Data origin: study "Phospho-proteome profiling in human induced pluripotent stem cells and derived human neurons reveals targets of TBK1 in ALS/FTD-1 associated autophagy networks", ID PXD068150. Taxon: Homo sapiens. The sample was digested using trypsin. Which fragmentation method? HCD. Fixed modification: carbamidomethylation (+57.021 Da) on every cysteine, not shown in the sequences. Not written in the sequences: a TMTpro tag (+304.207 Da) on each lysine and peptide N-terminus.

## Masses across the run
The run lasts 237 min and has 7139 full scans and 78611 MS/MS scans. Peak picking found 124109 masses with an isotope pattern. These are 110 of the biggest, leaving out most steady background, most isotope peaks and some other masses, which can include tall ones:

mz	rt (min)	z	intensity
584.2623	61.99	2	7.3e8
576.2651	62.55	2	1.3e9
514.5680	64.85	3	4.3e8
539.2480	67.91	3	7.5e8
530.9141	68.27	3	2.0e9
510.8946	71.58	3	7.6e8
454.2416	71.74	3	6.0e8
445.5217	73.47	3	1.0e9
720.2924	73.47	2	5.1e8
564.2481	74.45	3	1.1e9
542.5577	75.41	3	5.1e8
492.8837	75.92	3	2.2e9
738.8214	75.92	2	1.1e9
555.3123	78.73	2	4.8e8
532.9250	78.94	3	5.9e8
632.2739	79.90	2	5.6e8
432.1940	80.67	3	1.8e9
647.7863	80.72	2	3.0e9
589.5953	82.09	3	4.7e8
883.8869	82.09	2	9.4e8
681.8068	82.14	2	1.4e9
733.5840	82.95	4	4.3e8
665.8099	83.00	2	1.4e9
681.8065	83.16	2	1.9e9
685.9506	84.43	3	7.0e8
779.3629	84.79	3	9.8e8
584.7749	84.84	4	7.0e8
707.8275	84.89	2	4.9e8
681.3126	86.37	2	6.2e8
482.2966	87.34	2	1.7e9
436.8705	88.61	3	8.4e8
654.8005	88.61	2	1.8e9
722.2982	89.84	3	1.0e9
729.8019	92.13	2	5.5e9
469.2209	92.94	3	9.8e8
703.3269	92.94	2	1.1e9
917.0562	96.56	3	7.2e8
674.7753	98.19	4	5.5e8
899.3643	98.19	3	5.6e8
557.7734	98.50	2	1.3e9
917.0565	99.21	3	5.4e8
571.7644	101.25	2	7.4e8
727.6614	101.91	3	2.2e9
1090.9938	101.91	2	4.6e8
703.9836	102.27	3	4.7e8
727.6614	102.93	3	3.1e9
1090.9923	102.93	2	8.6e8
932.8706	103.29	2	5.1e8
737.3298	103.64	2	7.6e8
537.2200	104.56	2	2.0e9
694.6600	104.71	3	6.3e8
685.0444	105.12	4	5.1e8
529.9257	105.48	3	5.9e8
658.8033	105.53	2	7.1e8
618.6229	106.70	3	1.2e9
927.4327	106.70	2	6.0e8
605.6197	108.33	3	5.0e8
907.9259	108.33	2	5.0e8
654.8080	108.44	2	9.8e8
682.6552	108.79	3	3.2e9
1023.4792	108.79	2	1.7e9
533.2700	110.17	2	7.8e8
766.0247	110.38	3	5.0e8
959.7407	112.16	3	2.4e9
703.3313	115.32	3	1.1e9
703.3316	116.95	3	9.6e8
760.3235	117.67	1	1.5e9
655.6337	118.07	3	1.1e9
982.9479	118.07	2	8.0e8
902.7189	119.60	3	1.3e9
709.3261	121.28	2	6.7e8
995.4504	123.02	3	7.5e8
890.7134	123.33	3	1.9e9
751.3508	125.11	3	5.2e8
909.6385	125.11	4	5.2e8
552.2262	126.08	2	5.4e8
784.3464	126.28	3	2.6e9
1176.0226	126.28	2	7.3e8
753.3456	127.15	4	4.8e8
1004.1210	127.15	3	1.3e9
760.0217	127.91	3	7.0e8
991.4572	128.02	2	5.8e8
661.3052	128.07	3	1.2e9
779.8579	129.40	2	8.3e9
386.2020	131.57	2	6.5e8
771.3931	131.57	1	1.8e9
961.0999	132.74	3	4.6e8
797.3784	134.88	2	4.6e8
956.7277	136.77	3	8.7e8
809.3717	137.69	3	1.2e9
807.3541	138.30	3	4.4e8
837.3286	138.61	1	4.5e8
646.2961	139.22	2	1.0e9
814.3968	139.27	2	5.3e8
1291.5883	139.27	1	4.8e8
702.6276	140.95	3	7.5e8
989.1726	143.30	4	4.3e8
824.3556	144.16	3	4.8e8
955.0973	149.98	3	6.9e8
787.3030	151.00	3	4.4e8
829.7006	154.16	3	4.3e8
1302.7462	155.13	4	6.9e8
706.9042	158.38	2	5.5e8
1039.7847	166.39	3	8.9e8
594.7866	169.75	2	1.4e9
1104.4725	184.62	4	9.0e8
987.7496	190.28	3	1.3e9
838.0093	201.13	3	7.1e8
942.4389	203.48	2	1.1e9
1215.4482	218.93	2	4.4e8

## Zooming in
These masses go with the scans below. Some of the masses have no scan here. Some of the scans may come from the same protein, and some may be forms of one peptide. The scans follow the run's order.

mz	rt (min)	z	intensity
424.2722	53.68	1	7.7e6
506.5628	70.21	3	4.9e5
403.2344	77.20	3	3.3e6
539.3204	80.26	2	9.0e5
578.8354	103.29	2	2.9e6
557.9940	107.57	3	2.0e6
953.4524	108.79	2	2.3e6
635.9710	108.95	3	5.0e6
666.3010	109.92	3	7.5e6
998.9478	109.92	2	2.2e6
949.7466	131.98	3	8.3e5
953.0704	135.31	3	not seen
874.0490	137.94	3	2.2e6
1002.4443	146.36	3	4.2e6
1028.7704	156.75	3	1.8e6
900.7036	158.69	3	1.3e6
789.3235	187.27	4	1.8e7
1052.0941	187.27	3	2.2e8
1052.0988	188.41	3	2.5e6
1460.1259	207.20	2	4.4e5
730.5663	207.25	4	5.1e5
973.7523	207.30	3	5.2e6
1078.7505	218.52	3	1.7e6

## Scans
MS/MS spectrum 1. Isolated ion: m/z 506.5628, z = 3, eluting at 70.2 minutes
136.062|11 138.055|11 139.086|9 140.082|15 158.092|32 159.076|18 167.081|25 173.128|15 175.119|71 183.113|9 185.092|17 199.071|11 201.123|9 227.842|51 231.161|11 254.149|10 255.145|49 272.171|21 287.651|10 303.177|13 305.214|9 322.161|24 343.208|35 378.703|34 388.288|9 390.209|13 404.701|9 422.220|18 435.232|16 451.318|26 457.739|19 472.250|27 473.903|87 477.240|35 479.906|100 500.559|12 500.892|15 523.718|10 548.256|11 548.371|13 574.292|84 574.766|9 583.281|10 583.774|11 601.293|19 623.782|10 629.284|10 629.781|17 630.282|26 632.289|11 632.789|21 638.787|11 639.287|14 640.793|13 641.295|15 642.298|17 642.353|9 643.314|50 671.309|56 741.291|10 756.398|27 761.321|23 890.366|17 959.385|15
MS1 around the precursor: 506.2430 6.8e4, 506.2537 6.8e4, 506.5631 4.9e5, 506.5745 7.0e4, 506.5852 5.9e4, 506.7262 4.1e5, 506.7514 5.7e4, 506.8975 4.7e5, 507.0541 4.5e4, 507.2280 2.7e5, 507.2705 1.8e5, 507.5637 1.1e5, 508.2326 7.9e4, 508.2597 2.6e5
Plausible peptides: {"RS[Phospho]ECEEAPR": "99%"}
What each peak is: 158.092 = y1-NH3, 175.119 = y1, 231.161 = b1 2+, 255.145 = y2-NH3, 272.171 = y2, 305.214 = whole tag, 343.208 = y3, 472.250 = y4, 473.903 = precursor-H3PO4 3+, 500.559 = precursor-H2O 3+, 500.892 = precursor-H2O 3+ M+1, 523.718 = b5 2+, 574.766 = b7-H3PO4 2+, 583.281 = y5-H2O, 601.293 = y5, 761.321 = y6, 890.366 = y7, 959.385 = y8-H3PO4

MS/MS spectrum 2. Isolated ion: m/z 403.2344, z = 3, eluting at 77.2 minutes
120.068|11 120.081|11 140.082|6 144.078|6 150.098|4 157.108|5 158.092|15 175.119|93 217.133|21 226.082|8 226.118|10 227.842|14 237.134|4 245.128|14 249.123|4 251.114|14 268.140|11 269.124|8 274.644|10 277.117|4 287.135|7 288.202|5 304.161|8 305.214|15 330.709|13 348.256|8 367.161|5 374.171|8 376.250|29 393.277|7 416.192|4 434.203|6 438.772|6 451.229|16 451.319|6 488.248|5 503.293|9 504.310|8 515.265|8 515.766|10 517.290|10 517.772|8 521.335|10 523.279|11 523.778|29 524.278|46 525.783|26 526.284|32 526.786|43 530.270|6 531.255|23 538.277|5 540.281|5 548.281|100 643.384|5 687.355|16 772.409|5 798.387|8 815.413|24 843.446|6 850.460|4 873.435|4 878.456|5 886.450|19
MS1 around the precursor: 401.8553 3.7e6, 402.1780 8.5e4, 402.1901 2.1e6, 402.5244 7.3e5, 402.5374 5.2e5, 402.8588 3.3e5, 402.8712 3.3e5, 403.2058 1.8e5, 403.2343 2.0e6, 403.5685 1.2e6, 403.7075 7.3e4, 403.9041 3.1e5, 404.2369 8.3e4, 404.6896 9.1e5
Plausible peptides: {"AQRPFER": "99%"}
What each peak is: 120.081 = imm(F), 157.108 = y1-H2O, 158.092 = y1-NH3, 175.119 = y1, 217.133 = int. PF-CO, 226.118 = y3 2+, 245.128 = int. PF, 249.123 = int. FE-CO, 274.644 = y4 2+, 277.117 = int. FE, 287.135 = y2-NH3, 304.161 = y2, 305.214 = whole tag, 330.709 = b3 2+, 348.256 = a1, 374.171 = int. PFE, 376.250 = b1, 434.203 = y3-NH3, 451.229 = y3, 504.310 = b2, 517.290 = b6 2+, 530.270 = y4-H2O, 531.255 = y4-NH3, 548.281 = y4, 643.384 = b3-NH3, 687.355 = y5-NH3, 815.413 = y6-NH3

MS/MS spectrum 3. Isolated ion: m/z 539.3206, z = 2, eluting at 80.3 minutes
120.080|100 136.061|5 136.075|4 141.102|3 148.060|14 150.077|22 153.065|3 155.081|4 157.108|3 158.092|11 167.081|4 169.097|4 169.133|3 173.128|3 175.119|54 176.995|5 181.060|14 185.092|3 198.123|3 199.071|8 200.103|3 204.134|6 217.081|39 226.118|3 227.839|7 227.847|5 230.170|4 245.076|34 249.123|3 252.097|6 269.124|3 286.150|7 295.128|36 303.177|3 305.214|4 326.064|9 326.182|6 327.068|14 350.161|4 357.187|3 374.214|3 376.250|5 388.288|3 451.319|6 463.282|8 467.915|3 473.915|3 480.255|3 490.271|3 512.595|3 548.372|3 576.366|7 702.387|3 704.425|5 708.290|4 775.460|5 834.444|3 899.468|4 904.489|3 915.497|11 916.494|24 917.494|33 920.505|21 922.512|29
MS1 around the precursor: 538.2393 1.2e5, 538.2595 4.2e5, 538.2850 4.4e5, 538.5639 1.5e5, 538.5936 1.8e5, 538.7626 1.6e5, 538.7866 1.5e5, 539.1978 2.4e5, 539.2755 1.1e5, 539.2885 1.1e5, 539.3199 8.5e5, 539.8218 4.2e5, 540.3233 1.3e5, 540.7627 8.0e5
Plausible peptides: {"ASLQAQR": "99%"}
What each peak is: 157.108 = y1-H2O, 158.092 = y1-NH3, 175.119 = y1, 286.150 = y2-NH3, 303.177 = y2, 305.214 = whole tag, 357.187 = y3-NH3, 374.214 = y3, 376.250 = b1, 463.282 = b2, 548.372 = a3, 576.366 = b3, 702.387 = y6, 704.425 = b4, 775.460 = b5

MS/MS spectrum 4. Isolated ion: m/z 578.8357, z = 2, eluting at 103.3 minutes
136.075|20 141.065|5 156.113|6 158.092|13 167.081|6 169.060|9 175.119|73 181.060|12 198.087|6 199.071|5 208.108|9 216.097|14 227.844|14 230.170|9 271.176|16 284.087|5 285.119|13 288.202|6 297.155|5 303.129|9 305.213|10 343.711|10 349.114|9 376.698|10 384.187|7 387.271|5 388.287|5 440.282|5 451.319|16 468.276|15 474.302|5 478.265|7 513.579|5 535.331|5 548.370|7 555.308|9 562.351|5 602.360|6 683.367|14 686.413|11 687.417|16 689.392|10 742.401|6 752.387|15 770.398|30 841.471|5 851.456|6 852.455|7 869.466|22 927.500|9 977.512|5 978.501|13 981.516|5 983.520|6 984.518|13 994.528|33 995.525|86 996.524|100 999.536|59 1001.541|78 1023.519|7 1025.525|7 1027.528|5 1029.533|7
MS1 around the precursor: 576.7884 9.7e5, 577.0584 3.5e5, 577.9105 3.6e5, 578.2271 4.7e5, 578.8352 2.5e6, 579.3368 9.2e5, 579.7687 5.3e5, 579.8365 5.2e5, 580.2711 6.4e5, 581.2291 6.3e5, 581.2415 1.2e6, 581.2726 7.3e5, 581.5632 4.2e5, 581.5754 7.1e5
Plausible peptides: {"YSQSVIR": "99%"}
What each peak is: 136.075 = imm(Y), 158.092 = y1-NH3, 175.119 = y1, 271.176 = y2-NH3, 285.119 = int. SQS-H2O, 288.202 = y2, 303.129 = int. SQS, 305.213 = whole tag, 387.271 = y3, 440.282 = a1, 468.276 = b1, 474.302 = y4, 555.308 = b2, 602.360 = y5, 683.367 = b3, 689.392 = y6, 742.401 = a4, 752.387 = b4-H2O, 770.398 = b4, 841.471 = a5, 851.456 = b5-H2O, 869.466 = b5

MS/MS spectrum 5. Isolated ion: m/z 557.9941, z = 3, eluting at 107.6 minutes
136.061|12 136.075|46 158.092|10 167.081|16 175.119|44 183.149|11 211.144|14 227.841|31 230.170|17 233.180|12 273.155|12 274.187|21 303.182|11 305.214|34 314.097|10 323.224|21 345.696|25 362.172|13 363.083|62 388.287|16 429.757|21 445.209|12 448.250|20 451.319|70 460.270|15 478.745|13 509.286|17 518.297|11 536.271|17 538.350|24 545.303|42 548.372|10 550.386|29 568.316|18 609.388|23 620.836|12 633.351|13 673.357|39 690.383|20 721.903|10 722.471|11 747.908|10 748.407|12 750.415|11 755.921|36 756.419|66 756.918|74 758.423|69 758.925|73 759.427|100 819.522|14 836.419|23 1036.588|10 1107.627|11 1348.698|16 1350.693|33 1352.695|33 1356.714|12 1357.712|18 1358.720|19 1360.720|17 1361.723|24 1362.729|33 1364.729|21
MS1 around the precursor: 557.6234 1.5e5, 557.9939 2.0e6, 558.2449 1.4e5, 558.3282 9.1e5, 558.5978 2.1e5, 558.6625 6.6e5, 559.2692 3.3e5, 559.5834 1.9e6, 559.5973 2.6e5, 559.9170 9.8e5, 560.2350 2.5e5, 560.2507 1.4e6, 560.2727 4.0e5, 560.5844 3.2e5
Plausible peptides: {"NRDYPLASK": "99%"}
What each peak is: 136.075 = imm(Y), 305.214 = whole tag, 345.696 = b3 2+, 451.319 = y1, 538.350 = y2, 609.388 = y3, 673.357 = b3-NH3, 690.383 = b3, 722.471 = y4, 819.522 = y5, 836.419 = b4-NH3

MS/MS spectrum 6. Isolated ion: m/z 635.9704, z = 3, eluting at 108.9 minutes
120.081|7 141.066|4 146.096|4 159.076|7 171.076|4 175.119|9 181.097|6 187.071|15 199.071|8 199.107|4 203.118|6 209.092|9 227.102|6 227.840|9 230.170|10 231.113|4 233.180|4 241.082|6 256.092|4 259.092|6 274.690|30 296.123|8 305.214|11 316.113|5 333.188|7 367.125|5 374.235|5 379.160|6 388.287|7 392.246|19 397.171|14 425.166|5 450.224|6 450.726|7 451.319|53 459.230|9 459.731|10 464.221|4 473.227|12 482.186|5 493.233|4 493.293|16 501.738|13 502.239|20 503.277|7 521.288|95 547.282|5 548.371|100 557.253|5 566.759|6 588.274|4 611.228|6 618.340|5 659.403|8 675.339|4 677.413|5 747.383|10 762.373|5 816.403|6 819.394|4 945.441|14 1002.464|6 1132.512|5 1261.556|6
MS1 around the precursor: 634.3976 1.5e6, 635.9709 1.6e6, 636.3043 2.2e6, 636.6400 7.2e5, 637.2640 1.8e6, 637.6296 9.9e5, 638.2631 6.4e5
Plausible peptides: {"SEPES[Phospho]EGEEPK": "99%"}
What each peak is: 159.076 = int. EG-CO, 187.071 = int. EG, 199.107 = int. EP-CO, 209.092 = int. EP-H2O, 227.102 = int. EP, 241.082 = int. EE-H2O, 259.092 = int. EE, 274.690 = y2 2+, 305.214 = whole tag, 316.113 = int. EGE, 392.246 = b1, 451.319 = y1, 493.293 = a2, 503.277 = b2-H2O, 521.288 = b2, 548.371 = y2, 618.340 = b3, 659.403 = y3-H2O, 677.413 = y3, 747.383 = b4, 816.403 = b5-H3PO4, 945.441 = b6-H3PO4, 1002.464 = b7-H3PO4

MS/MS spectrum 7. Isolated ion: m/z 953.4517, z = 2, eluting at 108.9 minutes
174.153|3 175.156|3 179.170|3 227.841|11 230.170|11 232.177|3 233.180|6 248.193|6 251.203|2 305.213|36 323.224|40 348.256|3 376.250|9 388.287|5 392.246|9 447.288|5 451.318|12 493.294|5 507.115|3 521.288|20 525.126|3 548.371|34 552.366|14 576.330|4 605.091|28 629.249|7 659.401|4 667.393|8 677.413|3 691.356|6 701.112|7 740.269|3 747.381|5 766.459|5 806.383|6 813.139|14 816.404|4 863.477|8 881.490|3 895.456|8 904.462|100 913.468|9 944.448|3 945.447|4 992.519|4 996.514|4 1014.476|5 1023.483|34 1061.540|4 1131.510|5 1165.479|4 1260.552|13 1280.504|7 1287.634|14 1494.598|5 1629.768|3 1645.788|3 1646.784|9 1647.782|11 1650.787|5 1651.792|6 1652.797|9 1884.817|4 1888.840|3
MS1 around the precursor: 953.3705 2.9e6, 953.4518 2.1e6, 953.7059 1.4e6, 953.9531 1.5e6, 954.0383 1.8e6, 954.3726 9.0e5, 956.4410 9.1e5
The same neutral mass as scan 6, in a different charge state and at about the same time. Shared peaks include that scan's b1, b2, b4, y1, y2 and y3.
Plausible peptides: {"SEPES[Phospho]EGEEPK": "99%"}
What each peak is: 305.213 = whole tag, 392.246 = b1, 451.318 = y1, 493.294 = a2, 521.288 = b2, 548.371 = y2, 659.401 = y3-H2O, 677.413 = y3, 747.381 = b4, 816.404 = b5-H3PO4, 863.477 = y5, 904.462 = precursor-H3PO4 2+, 944.448 = precursor-H2O 2+, 945.447 = b6-H3PO4, 992.519 = y6, 1061.540 = y7-H3PO4, 1131.510 = b8-H3PO4, 1260.552 = b9-H3PO4, 1287.634 = y9-H3PO4

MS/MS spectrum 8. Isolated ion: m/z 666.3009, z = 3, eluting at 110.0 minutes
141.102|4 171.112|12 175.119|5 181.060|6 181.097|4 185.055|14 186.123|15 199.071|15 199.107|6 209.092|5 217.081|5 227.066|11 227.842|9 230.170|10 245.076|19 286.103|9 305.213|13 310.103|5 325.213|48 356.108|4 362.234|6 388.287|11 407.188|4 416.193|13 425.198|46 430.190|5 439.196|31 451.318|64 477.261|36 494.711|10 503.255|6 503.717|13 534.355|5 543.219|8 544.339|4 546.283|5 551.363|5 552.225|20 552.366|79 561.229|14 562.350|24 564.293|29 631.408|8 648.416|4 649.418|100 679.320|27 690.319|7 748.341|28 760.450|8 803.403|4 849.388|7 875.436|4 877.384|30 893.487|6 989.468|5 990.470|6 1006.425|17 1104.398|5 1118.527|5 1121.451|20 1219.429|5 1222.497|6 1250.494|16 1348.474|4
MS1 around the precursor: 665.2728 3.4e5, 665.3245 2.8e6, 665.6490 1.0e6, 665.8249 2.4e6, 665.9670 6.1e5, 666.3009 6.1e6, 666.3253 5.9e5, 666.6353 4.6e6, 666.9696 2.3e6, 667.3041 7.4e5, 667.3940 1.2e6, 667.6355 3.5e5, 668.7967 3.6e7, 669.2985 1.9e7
Plausible peptides: {"GDSDS[Phospho]EEDEPTK": "99%"}
What each peak is: 171.112 = int. PT-CO, 181.097 = int. PT-H2O, 199.107 = int. PT, 217.081 = int. ED-CO, 227.066 = int. ED-H2O, 245.076 = int. ED, 305.213 = whole tag, 325.213 = y3 2+, 362.234 = b1, 451.318 = y1, 477.261 = b2, 503.255 = y6-NH3 2+, 534.355 = y2-H2O, 546.283 = b3-H2O, 552.366 = y2, 564.293 = b3, 631.408 = y3-H2O, 649.418 = y3, 679.320 = b4, 748.341 = b5-H3PO4, 760.450 = y4-H2O, 877.384 = b6-H3PO4, 893.487 = y5, 1006.425 = b7-H3PO4, 1104.398 = b7, 1121.451 = b8-H3PO4, 1219.429 = b8, 1250.494 = b9-H3PO4, 1348.474 = b9

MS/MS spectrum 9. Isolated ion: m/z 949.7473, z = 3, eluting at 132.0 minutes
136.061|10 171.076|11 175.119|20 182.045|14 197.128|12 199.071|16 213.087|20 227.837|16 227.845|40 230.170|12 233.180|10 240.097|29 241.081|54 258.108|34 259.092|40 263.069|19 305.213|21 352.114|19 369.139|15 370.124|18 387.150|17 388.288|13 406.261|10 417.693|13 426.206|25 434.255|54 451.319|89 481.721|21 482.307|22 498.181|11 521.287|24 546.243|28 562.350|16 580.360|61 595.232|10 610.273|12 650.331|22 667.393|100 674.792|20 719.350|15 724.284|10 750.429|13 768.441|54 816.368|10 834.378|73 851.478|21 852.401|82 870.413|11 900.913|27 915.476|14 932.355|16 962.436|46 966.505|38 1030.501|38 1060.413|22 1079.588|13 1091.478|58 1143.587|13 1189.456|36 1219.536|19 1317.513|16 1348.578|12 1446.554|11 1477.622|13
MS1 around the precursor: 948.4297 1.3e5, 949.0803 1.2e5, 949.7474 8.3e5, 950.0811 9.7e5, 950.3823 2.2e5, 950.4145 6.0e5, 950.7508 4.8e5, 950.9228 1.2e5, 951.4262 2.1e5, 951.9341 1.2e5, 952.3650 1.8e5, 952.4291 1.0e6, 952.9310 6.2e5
Plausible peptides: {"ESES[Phospho]DQEQEEEIDM[Oxidation]TSEK": "99%"}
What each peak is: 240.097 = int. QE-H2O, 241.081 = int. EE-H2O, 258.108 = int. QE, 259.092 = int. EE, 263.069 = int. DM[Oxidation], 305.213 = whole tag, 369.139 = int. EQE-H2O, 387.150 = int. EQE, 406.261 = a1, 434.255 = b1, 451.319 = y1, 521.287 = b2, 562.350 = y2-H2O, 580.360 = y2, 650.331 = b3, 667.393 = y3, 719.350 = b4-H3PO4, 750.429 = y4-H2O, 768.441 = y4, 834.378 = b5-H3PO4, 851.478 = y5-CH4SO, 915.476 = y5, 932.355 = b5, 962.436 = b6-H3PO4, 966.505 = y6-CH4SO, 1030.501 = y6, 1060.413 = b6, 1079.588 = y7-CH4SO, 1091.478 = b7-H3PO4, 1143.587 = y7, 1189.456 = b7, 1219.536 = b8-H3PO4, 1317.513 = b8, 1348.578 = b9-H3PO4, 1446.554 = b9, 1477.622 = b10-H3PO4

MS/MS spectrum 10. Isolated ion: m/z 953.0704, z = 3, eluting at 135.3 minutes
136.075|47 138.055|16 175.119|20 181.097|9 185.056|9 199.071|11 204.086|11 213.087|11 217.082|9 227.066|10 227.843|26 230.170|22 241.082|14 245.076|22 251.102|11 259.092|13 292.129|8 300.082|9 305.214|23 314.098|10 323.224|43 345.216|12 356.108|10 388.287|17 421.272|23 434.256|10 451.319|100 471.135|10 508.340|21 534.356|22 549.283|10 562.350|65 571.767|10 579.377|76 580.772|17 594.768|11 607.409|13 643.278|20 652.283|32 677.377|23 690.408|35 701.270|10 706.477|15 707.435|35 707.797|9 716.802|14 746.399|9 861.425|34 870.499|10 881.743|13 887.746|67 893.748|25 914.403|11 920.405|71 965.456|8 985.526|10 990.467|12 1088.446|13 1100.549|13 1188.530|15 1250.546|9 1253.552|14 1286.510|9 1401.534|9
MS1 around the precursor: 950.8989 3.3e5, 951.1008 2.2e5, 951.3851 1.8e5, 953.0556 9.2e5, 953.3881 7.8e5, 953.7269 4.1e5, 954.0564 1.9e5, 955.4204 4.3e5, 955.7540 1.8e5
Plausible peptides: not identified

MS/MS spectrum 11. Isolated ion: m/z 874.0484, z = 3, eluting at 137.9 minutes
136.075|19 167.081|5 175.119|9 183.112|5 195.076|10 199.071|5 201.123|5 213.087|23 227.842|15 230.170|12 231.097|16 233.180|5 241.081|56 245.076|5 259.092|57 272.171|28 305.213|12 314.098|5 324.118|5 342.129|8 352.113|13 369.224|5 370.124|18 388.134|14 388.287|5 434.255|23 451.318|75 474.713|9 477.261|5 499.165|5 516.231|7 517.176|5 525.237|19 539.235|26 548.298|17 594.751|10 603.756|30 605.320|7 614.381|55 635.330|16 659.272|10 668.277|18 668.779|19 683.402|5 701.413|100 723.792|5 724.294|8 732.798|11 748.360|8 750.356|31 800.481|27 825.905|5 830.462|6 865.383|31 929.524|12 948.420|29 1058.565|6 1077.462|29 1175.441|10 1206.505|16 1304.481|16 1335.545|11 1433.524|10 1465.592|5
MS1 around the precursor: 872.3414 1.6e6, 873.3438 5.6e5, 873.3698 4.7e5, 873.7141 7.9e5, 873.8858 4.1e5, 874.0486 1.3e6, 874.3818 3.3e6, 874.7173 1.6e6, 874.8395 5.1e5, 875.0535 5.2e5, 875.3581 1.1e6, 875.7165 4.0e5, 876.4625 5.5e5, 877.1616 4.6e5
Plausible peptides: {"ENSDDT[Phospho]EEEEEEVSYK": "99%"}
What each peak is: 136.075 = imm(Y), 231.097 = int. EE-CO, 241.081 = int. EE-H2O, 259.092 = int. EE, 305.213 = whole tag, 370.124 = int. EEE-H2O, 388.134 = int. EEE, 434.255 = b1, 451.318 = y1, 517.176 = int. EEEE, 548.298 = b2, 614.381 = y2, 635.330 = b3, 683.402 = y3-H2O, 701.413 = y3, 750.356 = b4, 800.481 = y4, 865.383 = b5, 929.524 = y5, 948.420 = b6-H3PO4, 1058.565 = y6, 1077.462 = b7-H3PO4, 1175.441 = b7, 1206.505 = b8-H3PO4, 1304.481 = b8, 1335.545 = b9-H3PO4, 1433.524 = b9

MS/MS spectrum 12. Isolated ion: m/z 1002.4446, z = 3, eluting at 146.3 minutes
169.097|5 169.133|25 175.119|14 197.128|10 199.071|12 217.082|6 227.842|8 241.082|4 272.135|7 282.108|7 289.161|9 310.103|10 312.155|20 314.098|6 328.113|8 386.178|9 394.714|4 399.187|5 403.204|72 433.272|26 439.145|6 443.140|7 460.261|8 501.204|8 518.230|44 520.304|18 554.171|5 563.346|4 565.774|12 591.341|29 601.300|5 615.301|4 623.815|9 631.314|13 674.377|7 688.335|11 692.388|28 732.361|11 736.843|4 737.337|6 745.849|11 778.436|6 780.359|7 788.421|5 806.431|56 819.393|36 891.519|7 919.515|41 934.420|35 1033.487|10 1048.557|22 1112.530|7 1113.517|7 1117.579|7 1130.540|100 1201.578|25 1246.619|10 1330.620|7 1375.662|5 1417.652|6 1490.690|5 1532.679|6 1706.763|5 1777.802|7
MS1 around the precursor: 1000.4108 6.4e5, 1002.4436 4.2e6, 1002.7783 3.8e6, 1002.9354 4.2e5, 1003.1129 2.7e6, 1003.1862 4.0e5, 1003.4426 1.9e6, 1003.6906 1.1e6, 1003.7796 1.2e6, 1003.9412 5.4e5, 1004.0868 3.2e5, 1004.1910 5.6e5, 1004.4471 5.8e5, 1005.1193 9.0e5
Plausible peptides: {"QSATNLES[Phospho]EEDSEAPVDSTLN[Deamidated]NNR": "90%"}
What each peak is: 169.097 = int. AP, 169.133 = int. PV-CO, 175.119 = y1, 197.128 = int. PV, 199.071 = int. SE-H2O, 217.082 = int. SE, 272.135 = y2-NH3, 289.161 = y2, 312.155 = int. PVD, 386.178 = y3-NH3, 399.187 = int. PVDS, 403.204 = y3, 433.272 = b1, 501.204 = y4-NH3, 518.230 = y4, 520.304 = b2, 563.346 = a3, 565.774 = y10 2+, 591.341 = b3, 631.314 = y5, 674.377 = b4-H2O, 692.388 = b4, 732.361 = y6, 778.436 = a5, 788.421 = b5-H2O, 806.431 = b5, 819.393 = y7, 891.519 = a6, 919.515 = b6, 934.420 = y8, 1033.487 = y9, 1048.557 = b7, 1112.530 = y10-H2O, 1113.517 = y10-NH3, 1117.579 = b8-H3PO4, 1130.540 = y10, 1201.578 = y11, 1246.619 = b9-H3PO4, 1330.620 = y12, 1375.662 = b10-H3PO4, 1417.652 = y13, 1490.690 = b11-H3PO4, 1532.679 = y14, 1706.763 = b13-H3PO4, 1777.802 = b14-H3PO4

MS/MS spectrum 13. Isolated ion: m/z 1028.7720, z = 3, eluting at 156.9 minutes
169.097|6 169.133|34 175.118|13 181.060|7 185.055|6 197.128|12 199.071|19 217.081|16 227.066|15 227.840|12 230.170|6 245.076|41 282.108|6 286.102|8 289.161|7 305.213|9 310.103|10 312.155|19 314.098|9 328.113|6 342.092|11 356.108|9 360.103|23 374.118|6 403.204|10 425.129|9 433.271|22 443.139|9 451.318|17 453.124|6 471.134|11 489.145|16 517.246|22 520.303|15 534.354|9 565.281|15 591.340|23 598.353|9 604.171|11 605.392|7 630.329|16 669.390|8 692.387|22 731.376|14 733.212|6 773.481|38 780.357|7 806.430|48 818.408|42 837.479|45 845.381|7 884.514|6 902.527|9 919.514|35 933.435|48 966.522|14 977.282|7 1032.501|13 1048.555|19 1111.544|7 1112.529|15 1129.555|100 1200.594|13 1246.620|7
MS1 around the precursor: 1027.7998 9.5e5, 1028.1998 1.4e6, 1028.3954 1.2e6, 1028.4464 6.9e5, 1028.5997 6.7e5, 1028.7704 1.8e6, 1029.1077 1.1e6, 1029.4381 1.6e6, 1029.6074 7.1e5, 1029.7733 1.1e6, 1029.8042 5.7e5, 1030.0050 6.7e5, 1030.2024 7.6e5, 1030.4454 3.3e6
Relative to scan 12, the neutral mass is about 78.98 Da heavier. Shared peaks include scan 12's b3, b4, b5, b6, b7, y1, y2 and y3.
Plausible peptides: {"QSATNLES[Phospho]EEDS[Phospho]EAPVDSTLNNNR": "99%"}
What each peak is: 169.097 = int. AP, 169.133 = int. PV-CO, 175.118 = y1, 197.128 = int. PV, 217.081 = int. ED-CO, 227.066 = int. ED-H2O, 245.076 = int. ED, 289.161 = y2, 305.213 = whole tag, 312.155 = int. PVD, 356.108 = int. EED-H2O, 374.118 = int. EED, 403.204 = y3, 433.271 = b1, 517.246 = y4, 520.303 = b2, 565.281 = y10 2+, 591.340 = b3, 630.329 = y5, 692.387 = b4, 731.376 = y6, 806.430 = b5, 818.408 = y7, 919.514 = b6, 933.435 = y8, 1032.501 = y9, 1048.555 = b7, 1111.544 = y10-H2O, 1112.529 = y10-NH3, 1129.555 = y10, 1200.594 = y11, 1246.620 = b9-H3PO4

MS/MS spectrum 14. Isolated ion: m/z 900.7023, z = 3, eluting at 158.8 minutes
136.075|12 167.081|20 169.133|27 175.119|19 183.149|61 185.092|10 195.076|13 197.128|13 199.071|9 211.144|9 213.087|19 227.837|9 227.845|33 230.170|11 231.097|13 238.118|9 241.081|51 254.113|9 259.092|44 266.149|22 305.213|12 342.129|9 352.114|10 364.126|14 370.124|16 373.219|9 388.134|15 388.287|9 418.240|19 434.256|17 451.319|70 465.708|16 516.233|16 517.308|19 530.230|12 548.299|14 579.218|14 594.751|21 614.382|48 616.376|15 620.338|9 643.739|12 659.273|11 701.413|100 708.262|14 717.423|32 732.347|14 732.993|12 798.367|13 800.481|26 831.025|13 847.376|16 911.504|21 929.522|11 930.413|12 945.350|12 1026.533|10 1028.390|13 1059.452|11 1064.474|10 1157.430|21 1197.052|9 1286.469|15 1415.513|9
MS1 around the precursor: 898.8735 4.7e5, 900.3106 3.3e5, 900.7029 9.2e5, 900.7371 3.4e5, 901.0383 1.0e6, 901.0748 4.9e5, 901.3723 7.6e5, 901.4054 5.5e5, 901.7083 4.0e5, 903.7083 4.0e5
Against scan 11, this peptide measures about 79.96 Da heavier. Recurring here: scan 11's b1, b2, y1, y2, y3, y4 and y5. Shifted by that mass: that scan's b5 to 945.350.
Plausible peptides: {"ENS[Phospho]DDT[Phospho]EEEEEEVSYK": "99%"}
What each peak is: 136.075 = imm(Y), 305.213 = whole tag, 370.124 = int. EEE-H2O, 388.134 = int. EEE, 434.256 = b1, 451.319 = y1, 548.299 = b2, 614.382 = y2, 701.413 = y3, 732.347 = b4-H3PO4, 800.481 = y4, 847.376 = b5-H3PO4, 929.522 = y5, 945.350 = b5, 1028.390 = b6-H3PO4, 1157.430 = b7-H3PO4, 1286.469 = b8-H3PO4, 1415.513 = b9-H3PO4

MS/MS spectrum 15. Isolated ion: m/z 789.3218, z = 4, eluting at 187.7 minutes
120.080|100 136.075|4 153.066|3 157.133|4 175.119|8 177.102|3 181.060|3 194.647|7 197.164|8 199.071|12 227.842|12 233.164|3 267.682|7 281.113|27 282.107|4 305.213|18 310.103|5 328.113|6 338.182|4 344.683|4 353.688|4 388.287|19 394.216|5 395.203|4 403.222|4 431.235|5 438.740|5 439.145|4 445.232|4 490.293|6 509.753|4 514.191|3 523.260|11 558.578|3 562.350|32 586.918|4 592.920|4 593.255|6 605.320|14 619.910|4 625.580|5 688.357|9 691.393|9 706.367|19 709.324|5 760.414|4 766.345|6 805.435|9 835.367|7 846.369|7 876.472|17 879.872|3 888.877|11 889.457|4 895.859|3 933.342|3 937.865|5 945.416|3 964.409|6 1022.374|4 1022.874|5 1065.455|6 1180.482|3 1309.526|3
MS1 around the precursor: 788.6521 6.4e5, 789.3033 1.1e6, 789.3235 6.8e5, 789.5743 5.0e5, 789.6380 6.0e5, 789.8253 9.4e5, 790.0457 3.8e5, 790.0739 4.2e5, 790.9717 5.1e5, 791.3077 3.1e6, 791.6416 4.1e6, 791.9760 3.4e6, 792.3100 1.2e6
Plausible peptides: {"GQDTVAIEGFT[Phospho]DEEDTES[Phospho]GGEGQYR": "98%"}
What each peak is: 120.080 = imm(F), 136.075 = imm(Y), 175.119 = y1, 305.213 = whole tag, 338.182 = y2, 490.293 = b2, 523.260 = y4, 605.320 = b3, 688.357 = b4-H2O, 706.367 = b4, 709.324 = y6, 766.345 = y7, 805.435 = b5, 835.367 = y8-H3PO4, 876.472 = b6, 933.342 = y8, 964.409 = y9-H3PO4, 1065.455 = y10-H3PO4, 1180.482 = y11-H3PO4, 1309.526 = y12-H3PO4

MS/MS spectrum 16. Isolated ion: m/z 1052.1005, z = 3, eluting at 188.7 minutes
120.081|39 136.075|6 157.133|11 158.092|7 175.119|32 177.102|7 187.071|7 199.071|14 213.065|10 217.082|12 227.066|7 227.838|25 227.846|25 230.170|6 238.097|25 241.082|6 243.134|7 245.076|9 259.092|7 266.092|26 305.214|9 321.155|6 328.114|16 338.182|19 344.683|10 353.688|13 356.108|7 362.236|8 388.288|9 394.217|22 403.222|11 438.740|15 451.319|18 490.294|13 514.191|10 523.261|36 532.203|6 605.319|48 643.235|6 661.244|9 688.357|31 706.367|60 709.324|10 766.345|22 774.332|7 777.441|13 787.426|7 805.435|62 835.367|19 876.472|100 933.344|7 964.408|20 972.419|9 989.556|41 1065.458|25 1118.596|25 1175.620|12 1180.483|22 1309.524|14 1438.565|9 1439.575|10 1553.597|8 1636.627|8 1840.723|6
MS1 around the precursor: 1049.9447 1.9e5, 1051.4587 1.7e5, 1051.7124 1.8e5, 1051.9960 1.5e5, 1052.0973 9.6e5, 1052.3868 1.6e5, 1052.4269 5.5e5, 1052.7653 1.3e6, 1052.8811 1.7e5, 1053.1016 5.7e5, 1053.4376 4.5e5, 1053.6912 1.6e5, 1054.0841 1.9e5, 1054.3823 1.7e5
Same neutral mass as scan 15, in a different charge state. The peaks in common include that scan's b5, b6, y1, y2, y4, y6, y7 and y8.
Plausible peptides: {"GQDTVAIEGFT[Phospho]DEEDTES[Phospho]GGEGQYR": "99%"}
What each peak is: 120.081 = imm(F), 136.075 = imm(Y), 158.092 = y1-NH3, 175.119 = y1, 187.071 = int. EG, 199.071 = int. DT-H2O, 217.082 = int. DT, 227.066 = int. DE-H2O, 241.082 = int. EE-H2O, 243.134 = int. IE, 245.076 = int. DE, 259.092 = int. EE, 305.214 = whole tag, 321.155 = y2-NH3, 338.182 = y2, 362.236 = b1, 490.294 = b2, 523.261 = y4, 605.319 = b3, 688.357 = b4-H2O, 706.367 = b4, 709.324 = y6, 766.345 = y7, 777.441 = a5, 787.426 = b5-H2O, 805.435 = b5, 835.367 = y8-H3PO4, 876.472 = b6, 933.344 = y8, 964.408 = y9-H3PO4, 989.556 = b7, 1065.458 = y10-H3PO4, 1118.596 = b8, 1175.620 = b9, 1180.483 = y11-H3PO4, 1309.524 = y12-H3PO4, 1438.565 = y13-H3PO4, 1439.575 = y13-H3PO4 M+1, 1553.597 = y14-H3PO4

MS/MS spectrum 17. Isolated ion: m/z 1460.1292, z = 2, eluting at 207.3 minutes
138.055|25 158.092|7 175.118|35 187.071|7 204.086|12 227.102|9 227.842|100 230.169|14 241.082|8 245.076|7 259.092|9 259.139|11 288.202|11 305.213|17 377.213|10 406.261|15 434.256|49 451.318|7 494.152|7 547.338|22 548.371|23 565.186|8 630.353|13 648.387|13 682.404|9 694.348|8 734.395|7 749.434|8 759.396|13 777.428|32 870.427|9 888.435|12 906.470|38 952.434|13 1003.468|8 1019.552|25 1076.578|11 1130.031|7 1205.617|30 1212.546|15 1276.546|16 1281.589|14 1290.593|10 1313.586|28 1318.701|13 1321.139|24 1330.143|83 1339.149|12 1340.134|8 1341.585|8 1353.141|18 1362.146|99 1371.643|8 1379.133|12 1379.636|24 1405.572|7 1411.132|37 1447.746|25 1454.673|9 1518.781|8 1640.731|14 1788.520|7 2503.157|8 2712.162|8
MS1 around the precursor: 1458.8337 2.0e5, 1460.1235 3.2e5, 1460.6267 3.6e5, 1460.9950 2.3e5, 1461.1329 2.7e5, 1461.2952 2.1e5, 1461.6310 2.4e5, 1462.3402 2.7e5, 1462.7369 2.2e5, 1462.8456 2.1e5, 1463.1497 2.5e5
Plausible peptides: {"ELTEELGELEAS[Phospho]S[Phospho]DEEAM[Oxidation]VTTR": "99%"}
What each peak is: 158.092 = y1-NH3, 175.118 = y1, 259.139 = y2-NH3, 305.213 = whole tag, 377.213 = y3, 406.261 = a1, 434.256 = b1, 547.338 = b2, 630.353 = y6-CH4SO, 648.387 = b3, 694.348 = y6, 749.434 = a4, 759.396 = y7-CH4SO, 777.428 = b4, 888.435 = y8-CH4SO, 906.470 = b5, 952.434 = y8, 1003.468 = y9-CH4SO, 1019.552 = b6, 1076.578 = b7, 1205.617 = b8, 1318.701 = b9, 1411.132 = precursor-H3PO4 2+, 1447.746 = b10, 1518.781 = b11

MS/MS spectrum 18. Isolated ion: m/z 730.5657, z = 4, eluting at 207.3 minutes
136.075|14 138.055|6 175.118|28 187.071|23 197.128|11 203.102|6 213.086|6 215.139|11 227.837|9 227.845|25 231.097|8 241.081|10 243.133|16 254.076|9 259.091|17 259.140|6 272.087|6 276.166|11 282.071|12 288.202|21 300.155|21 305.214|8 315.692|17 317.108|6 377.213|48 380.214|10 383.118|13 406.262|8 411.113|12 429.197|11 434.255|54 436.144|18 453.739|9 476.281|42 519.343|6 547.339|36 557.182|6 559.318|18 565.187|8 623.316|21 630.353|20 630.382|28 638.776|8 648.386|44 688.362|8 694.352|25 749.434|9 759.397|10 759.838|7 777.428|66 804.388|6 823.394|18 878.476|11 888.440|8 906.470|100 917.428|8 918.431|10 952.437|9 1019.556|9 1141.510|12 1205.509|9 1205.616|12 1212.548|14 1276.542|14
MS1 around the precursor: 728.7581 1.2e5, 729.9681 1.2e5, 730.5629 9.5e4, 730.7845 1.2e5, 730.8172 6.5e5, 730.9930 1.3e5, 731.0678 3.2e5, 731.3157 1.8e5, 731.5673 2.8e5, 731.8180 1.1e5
Same neutral mass as scan 17, at another charge and at about the same time. The peaks in common include that scan's b4, b5, b6, b8, y1, y3, y6 and y8.
Plausible peptides: {"ELTEELGELEAS[Phospho]S[Phospho]DEEAM[Oxidation]VTTR": "99%"}
What each peak is: 175.118 = y1, 187.071 = int. GE, 197.128 = int. LT-H2O, 203.102 = int. TT, 213.086 = int. TE-H2O, 215.139 = int. LT, 231.097 = int. TE, 241.081 = int. EE-H2O, 243.133 = int. EL, 259.091 = int. EE, 259.140 = y2-NH3, 276.166 = y2, 300.155 = int. ELG, 305.214 = whole tag, 377.213 = y3, 406.262 = a1, 429.197 = int. EELG, 434.255 = b1, 476.281 = y4, 519.343 = a2, 547.339 = b2, 559.318 = y5-CH4SO, 623.316 = y5, 630.353 = y6-CH4SO, 630.382 = b3-H2O, 648.386 = b3, 694.352 = y6, 749.434 = a4, 759.397 = y7-CH4SO, 777.428 = b4, 823.394 = y7, 878.476 = a5, 888.440 = y8-CH4SO, 906.470 = b5, 952.437 = y8, 1019.556 = b6, 1205.616 = b8

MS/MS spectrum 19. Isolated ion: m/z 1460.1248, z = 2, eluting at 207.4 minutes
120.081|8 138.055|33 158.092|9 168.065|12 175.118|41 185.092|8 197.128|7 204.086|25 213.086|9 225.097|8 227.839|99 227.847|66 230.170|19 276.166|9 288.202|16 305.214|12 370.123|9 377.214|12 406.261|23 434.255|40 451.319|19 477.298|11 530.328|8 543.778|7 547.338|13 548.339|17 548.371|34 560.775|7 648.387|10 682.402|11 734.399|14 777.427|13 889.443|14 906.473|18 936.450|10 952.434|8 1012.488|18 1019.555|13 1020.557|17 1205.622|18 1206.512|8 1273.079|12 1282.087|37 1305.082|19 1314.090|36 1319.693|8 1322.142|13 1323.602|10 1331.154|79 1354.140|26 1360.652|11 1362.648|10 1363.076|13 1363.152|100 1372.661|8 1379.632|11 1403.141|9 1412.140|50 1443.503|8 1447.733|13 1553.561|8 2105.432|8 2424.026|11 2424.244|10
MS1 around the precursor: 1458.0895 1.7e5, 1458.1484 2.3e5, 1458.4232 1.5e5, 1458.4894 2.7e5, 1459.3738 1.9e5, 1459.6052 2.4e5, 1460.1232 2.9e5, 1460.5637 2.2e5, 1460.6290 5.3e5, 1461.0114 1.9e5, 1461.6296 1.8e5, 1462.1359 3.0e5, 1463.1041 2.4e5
The same neutral mass as scan 18, in a different charge state and at about the same time. Shared peaks include that scan's b4, b5, b6, b8, y1, y2, y3 and y8.
Plausible peptides: {"ELTEELGELEAS[Phospho]S[Phospho]DEEAM[Oxidation]VTTR": "98%"}
What each peak is: 158.092 = y1-NH3, 175.118 = y1, 276.166 = y2, 305.214 = whole tag, 377.214 = y3, 406.261 = a1, 434.255 = b1, 547.338 = b2, 648.387 = b3, 777.427 = b4, 906.473 = b5, 952.434 = y8, 1019.555 = b6, 1205.622 = b8, 1447.733 = b10

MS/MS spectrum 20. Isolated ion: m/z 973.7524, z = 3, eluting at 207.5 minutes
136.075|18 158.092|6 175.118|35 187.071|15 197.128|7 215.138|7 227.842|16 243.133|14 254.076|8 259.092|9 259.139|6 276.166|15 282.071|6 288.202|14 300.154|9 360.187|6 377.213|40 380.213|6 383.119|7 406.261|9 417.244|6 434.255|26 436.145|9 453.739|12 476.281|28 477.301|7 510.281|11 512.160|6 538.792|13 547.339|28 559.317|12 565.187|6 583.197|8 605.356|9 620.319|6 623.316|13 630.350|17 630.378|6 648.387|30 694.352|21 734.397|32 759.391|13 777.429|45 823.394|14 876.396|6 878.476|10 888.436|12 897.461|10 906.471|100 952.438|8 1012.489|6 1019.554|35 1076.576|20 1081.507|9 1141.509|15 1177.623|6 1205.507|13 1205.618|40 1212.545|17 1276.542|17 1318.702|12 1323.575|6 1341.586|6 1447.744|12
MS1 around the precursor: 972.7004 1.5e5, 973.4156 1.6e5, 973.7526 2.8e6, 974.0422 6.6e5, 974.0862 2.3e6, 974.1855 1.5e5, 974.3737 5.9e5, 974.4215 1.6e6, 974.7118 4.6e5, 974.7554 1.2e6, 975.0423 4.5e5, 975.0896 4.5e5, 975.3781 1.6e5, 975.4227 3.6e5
Same neutral mass as scan 19, at another charge and at about the same time. Recurring here: that scan's b5, b6, b8, b10, y1, y2, y3 and y8.
Plausible peptides: {"ELTEELGELEAS[Phospho]S[Phospho]DEEAM[Oxidation]VTTR": "99%"}
What each peak is: 158.092 = y1-NH3, 175.118 = y1, 187.071 = int. GE, 197.128 = int. LT-H2O, 215.138 = int. LT, 243.133 = int. EL, 259.092 = int. EE, 259.139 = y2-NH3, 276.166 = y2, 300.154 = int. ELG, 360.187 = y3-NH3, 377.213 = y3, 406.261 = a1, 434.255 = b1, 476.281 = y4, 547.339 = b2, 559.317 = y5-CH4SO, 623.316 = y5, 630.378 = b3-H2O, 648.387 = b3, 694.352 = y6, 777.429 = b4, 823.394 = y7, 878.476 = a5, 888.436 = y8-CH4SO, 906.471 = b5, 952.438 = y8, 1019.554 = b6, 1076.576 = b7, 1177.623 = a8, 1205.618 = b8, 1318.702 = b9, 1447.744 = b10

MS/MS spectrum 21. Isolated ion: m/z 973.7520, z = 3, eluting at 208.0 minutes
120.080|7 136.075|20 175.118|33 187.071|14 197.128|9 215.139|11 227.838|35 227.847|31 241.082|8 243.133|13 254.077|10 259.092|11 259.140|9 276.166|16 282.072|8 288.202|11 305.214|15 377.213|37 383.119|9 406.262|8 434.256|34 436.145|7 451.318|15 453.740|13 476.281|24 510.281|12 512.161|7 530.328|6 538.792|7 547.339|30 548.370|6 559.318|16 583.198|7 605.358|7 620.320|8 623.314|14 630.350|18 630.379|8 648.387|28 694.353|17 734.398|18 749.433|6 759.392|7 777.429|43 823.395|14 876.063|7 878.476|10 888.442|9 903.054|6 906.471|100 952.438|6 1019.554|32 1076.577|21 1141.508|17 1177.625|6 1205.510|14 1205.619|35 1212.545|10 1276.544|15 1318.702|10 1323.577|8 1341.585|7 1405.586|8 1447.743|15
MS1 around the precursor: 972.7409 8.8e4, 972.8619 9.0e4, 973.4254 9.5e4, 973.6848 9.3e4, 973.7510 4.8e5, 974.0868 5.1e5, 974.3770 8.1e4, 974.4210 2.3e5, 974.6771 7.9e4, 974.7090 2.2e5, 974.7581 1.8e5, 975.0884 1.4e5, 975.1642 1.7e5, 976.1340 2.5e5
The same neutral mass as scan 18, at another charge. The peaks in common include that scan's y1, y2, y3, y4, y5, y6, y7 and y8.
Plausible peptides: {"ELTEELGELEAS[Phospho]S[Phospho]DEEAM[Oxidation]VTTR": "99%"}
What each peak is: 175.118 = y1, 187.071 = int. GE, 197.128 = int. LT-H2O, 215.139 = int. LT, 241.082 = int. EE-H2O, 243.133 = int. EL, 259.092 = int. EE, 259.140 = y2-NH3, 276.166 = y2, 305.214 = whole tag, 377.213 = y3, 406.262 = a1, 434.256 = b1, 476.281 = y4, 547.339 = b2, 559.318 = y5-CH4SO, 623.314 = y5, 630.379 = b3-H2O, 648.387 = b3, 694.353 = y6, 749.433 = a4, 759.392 = y7-CH4SO, 777.429 = b4, 823.395 = y7, 878.476 = a5, 888.442 = y8-CH4SO, 906.471 = b5, 952.438 = y8, 1019.554 = b6, 1076.577 = b7, 1177.625 = a8, 1205.619 = b8, 1318.702 = b9, 1447.743 = b10

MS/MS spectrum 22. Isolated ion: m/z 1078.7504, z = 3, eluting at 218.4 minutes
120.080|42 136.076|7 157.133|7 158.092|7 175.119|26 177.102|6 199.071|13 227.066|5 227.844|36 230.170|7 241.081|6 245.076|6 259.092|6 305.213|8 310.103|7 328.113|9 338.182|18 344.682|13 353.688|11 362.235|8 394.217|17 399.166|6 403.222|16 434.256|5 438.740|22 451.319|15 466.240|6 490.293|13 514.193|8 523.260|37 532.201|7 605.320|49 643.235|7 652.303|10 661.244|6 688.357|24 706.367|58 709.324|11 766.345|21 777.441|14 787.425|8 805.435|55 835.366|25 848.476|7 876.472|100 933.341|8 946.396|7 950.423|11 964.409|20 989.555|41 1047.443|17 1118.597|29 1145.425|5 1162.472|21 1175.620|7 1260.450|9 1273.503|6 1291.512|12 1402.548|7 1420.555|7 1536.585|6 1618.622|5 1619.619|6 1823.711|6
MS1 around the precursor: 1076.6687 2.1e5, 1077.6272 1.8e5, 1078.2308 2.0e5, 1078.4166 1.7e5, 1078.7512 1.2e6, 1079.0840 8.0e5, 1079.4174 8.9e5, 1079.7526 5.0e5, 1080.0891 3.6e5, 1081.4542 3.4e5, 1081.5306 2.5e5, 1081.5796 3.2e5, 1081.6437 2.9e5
Against scan 16, the neutral mass is about 79.95 Da heavier. Recurring here: that scan's b8, b9, y1, y2, y4, y6, y7 and y8.
Plausible peptides: {"GQDTVAIEGFT[Phospho]DEEDT[Phospho]ES[Phospho]GGEGQYR": "90%"}
What each peak is: 120.080 = imm(F), 136.076 = imm(Y), 158.092 = y1-NH3, 175.119 = y1, 227.066 = int. DE-H2O, 241.081 = int. EE-H2O, 245.076 = int. DE, 259.092 = int. EE, 305.213 = whole tag, 338.182 = y2, 362.235 = b1, 466.240 = y3, 490.293 = b2, 523.260 = y4, 605.320 = b3, 652.303 = y5, 688.357 = b4-H2O, 706.367 = b4, 709.324 = y6, 766.345 = y7, 777.441 = a5, 787.425 = b5-H2O, 805.435 = b5, 835.366 = y8-H3PO4, 848.476 = a6, 876.472 = b6, 933.341 = y8, 964.409 = y9-H3PO4, 989.555 = b7, 1118.597 = b8, 1145.425 = y10-H3PO4, 1175.620 = b9, 1260.450 = y11-H3PO4

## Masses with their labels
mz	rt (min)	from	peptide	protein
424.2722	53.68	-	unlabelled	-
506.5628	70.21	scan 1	RS[Phospho]ECEEAPR	KDM2B
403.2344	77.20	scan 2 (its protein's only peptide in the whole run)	AQRPFER	MIA3 (rests on one peptide)
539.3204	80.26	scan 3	ASLQAQR	QSER1 (or a close relative)
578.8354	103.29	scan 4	YSQSVIR	QSER1
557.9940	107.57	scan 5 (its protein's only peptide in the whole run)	NRDYPLASK	IMPDH1 (or a close relative) (rests on one peptide)
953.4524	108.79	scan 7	SEPES[Phospho]EGEEPK	KDM2B
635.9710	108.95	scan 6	SEPES[Phospho]EGEEPK	KDM2B
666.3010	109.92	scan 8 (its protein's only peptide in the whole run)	GDSDS[Phospho]EEDEPTK	PRCC (rests on one peptide)
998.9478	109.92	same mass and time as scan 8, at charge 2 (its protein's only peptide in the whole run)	GDSDS[Phospho]EEDEPTK	PRCC (rests on one peptide)
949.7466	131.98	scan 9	ESES[Phospho]DQEQEEEIDM[Oxidation]TSEK	ANK2 (or a close relative)
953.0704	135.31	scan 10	unlabelled	-
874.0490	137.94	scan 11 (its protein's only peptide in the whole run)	ENSDDT[Phospho]EEEEEEVSYK	ZNF652 (rests on one peptide)
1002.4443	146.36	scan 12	QSATNLES[Phospho]EEDSEAPVDSTLN[Deamidated]NNR	QSER1
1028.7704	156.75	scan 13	QSATNLES[Phospho]EEDS[Phospho]EAPVDSTLNNNR	QSER1
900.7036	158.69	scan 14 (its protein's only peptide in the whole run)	ENS[Phospho]DDT[Phospho]EEEEEEVSYK	ZNF652 (rests on one peptide)
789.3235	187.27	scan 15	GQDTVAIEGFT[Phospho]DEEDTES[Phospho]GGEGQYR	QSER1
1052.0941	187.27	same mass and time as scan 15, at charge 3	GQDTVAIEGFT[Phospho]DEEDTES[Phospho]GGEGQYR	QSER1
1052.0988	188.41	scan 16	GQDTVAIEGFT[Phospho]DEEDTES[Phospho]GGEGQYR	QSER1
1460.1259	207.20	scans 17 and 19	ELTEELGELEAS[Phospho]S[Phospho]DEEAM[Oxidation]VTTR	ANK2
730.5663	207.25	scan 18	ELTEELGELEAS[Phospho]S[Phospho]DEEAM[Oxidation]VTTR	ANK2
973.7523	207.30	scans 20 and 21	ELTEELGELEAS[Phospho]S[Phospho]DEEAM[Oxidation]VTTR	ANK2
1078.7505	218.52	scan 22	GQDTVAIEGFT[Phospho]DEEDT[Phospho]ES[Phospho]GGEGQYR	QSER1

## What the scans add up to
- Scans 1, 6 and 7: 2 peptides of Lysine-specific demethylase 2B (KDM2B, Q8NHM5). These scans cover residues 767-775 and 975-985 of its 1336 residues.
- Scans 3, 4, 12, 13, 15, 16 and 22: 4 peptides of Glutamine and serine-rich protein 1 (QSER1, Q2KHR3). These scans cover residues 606-612, 750-756, 980-1003 and 1331-1355 of its 1735 residues. 1 of the peptides could also come from a close relative.
- Scans 9, 17, 18, 19, 20 and 21: 2 peptides of Isoform 5 of Ankyrin-2 (ANK2, Q01484-7). These scans cover residues 110-127 and 438-459 of its 555 residues. 1 of the peptides could also come from a close relative.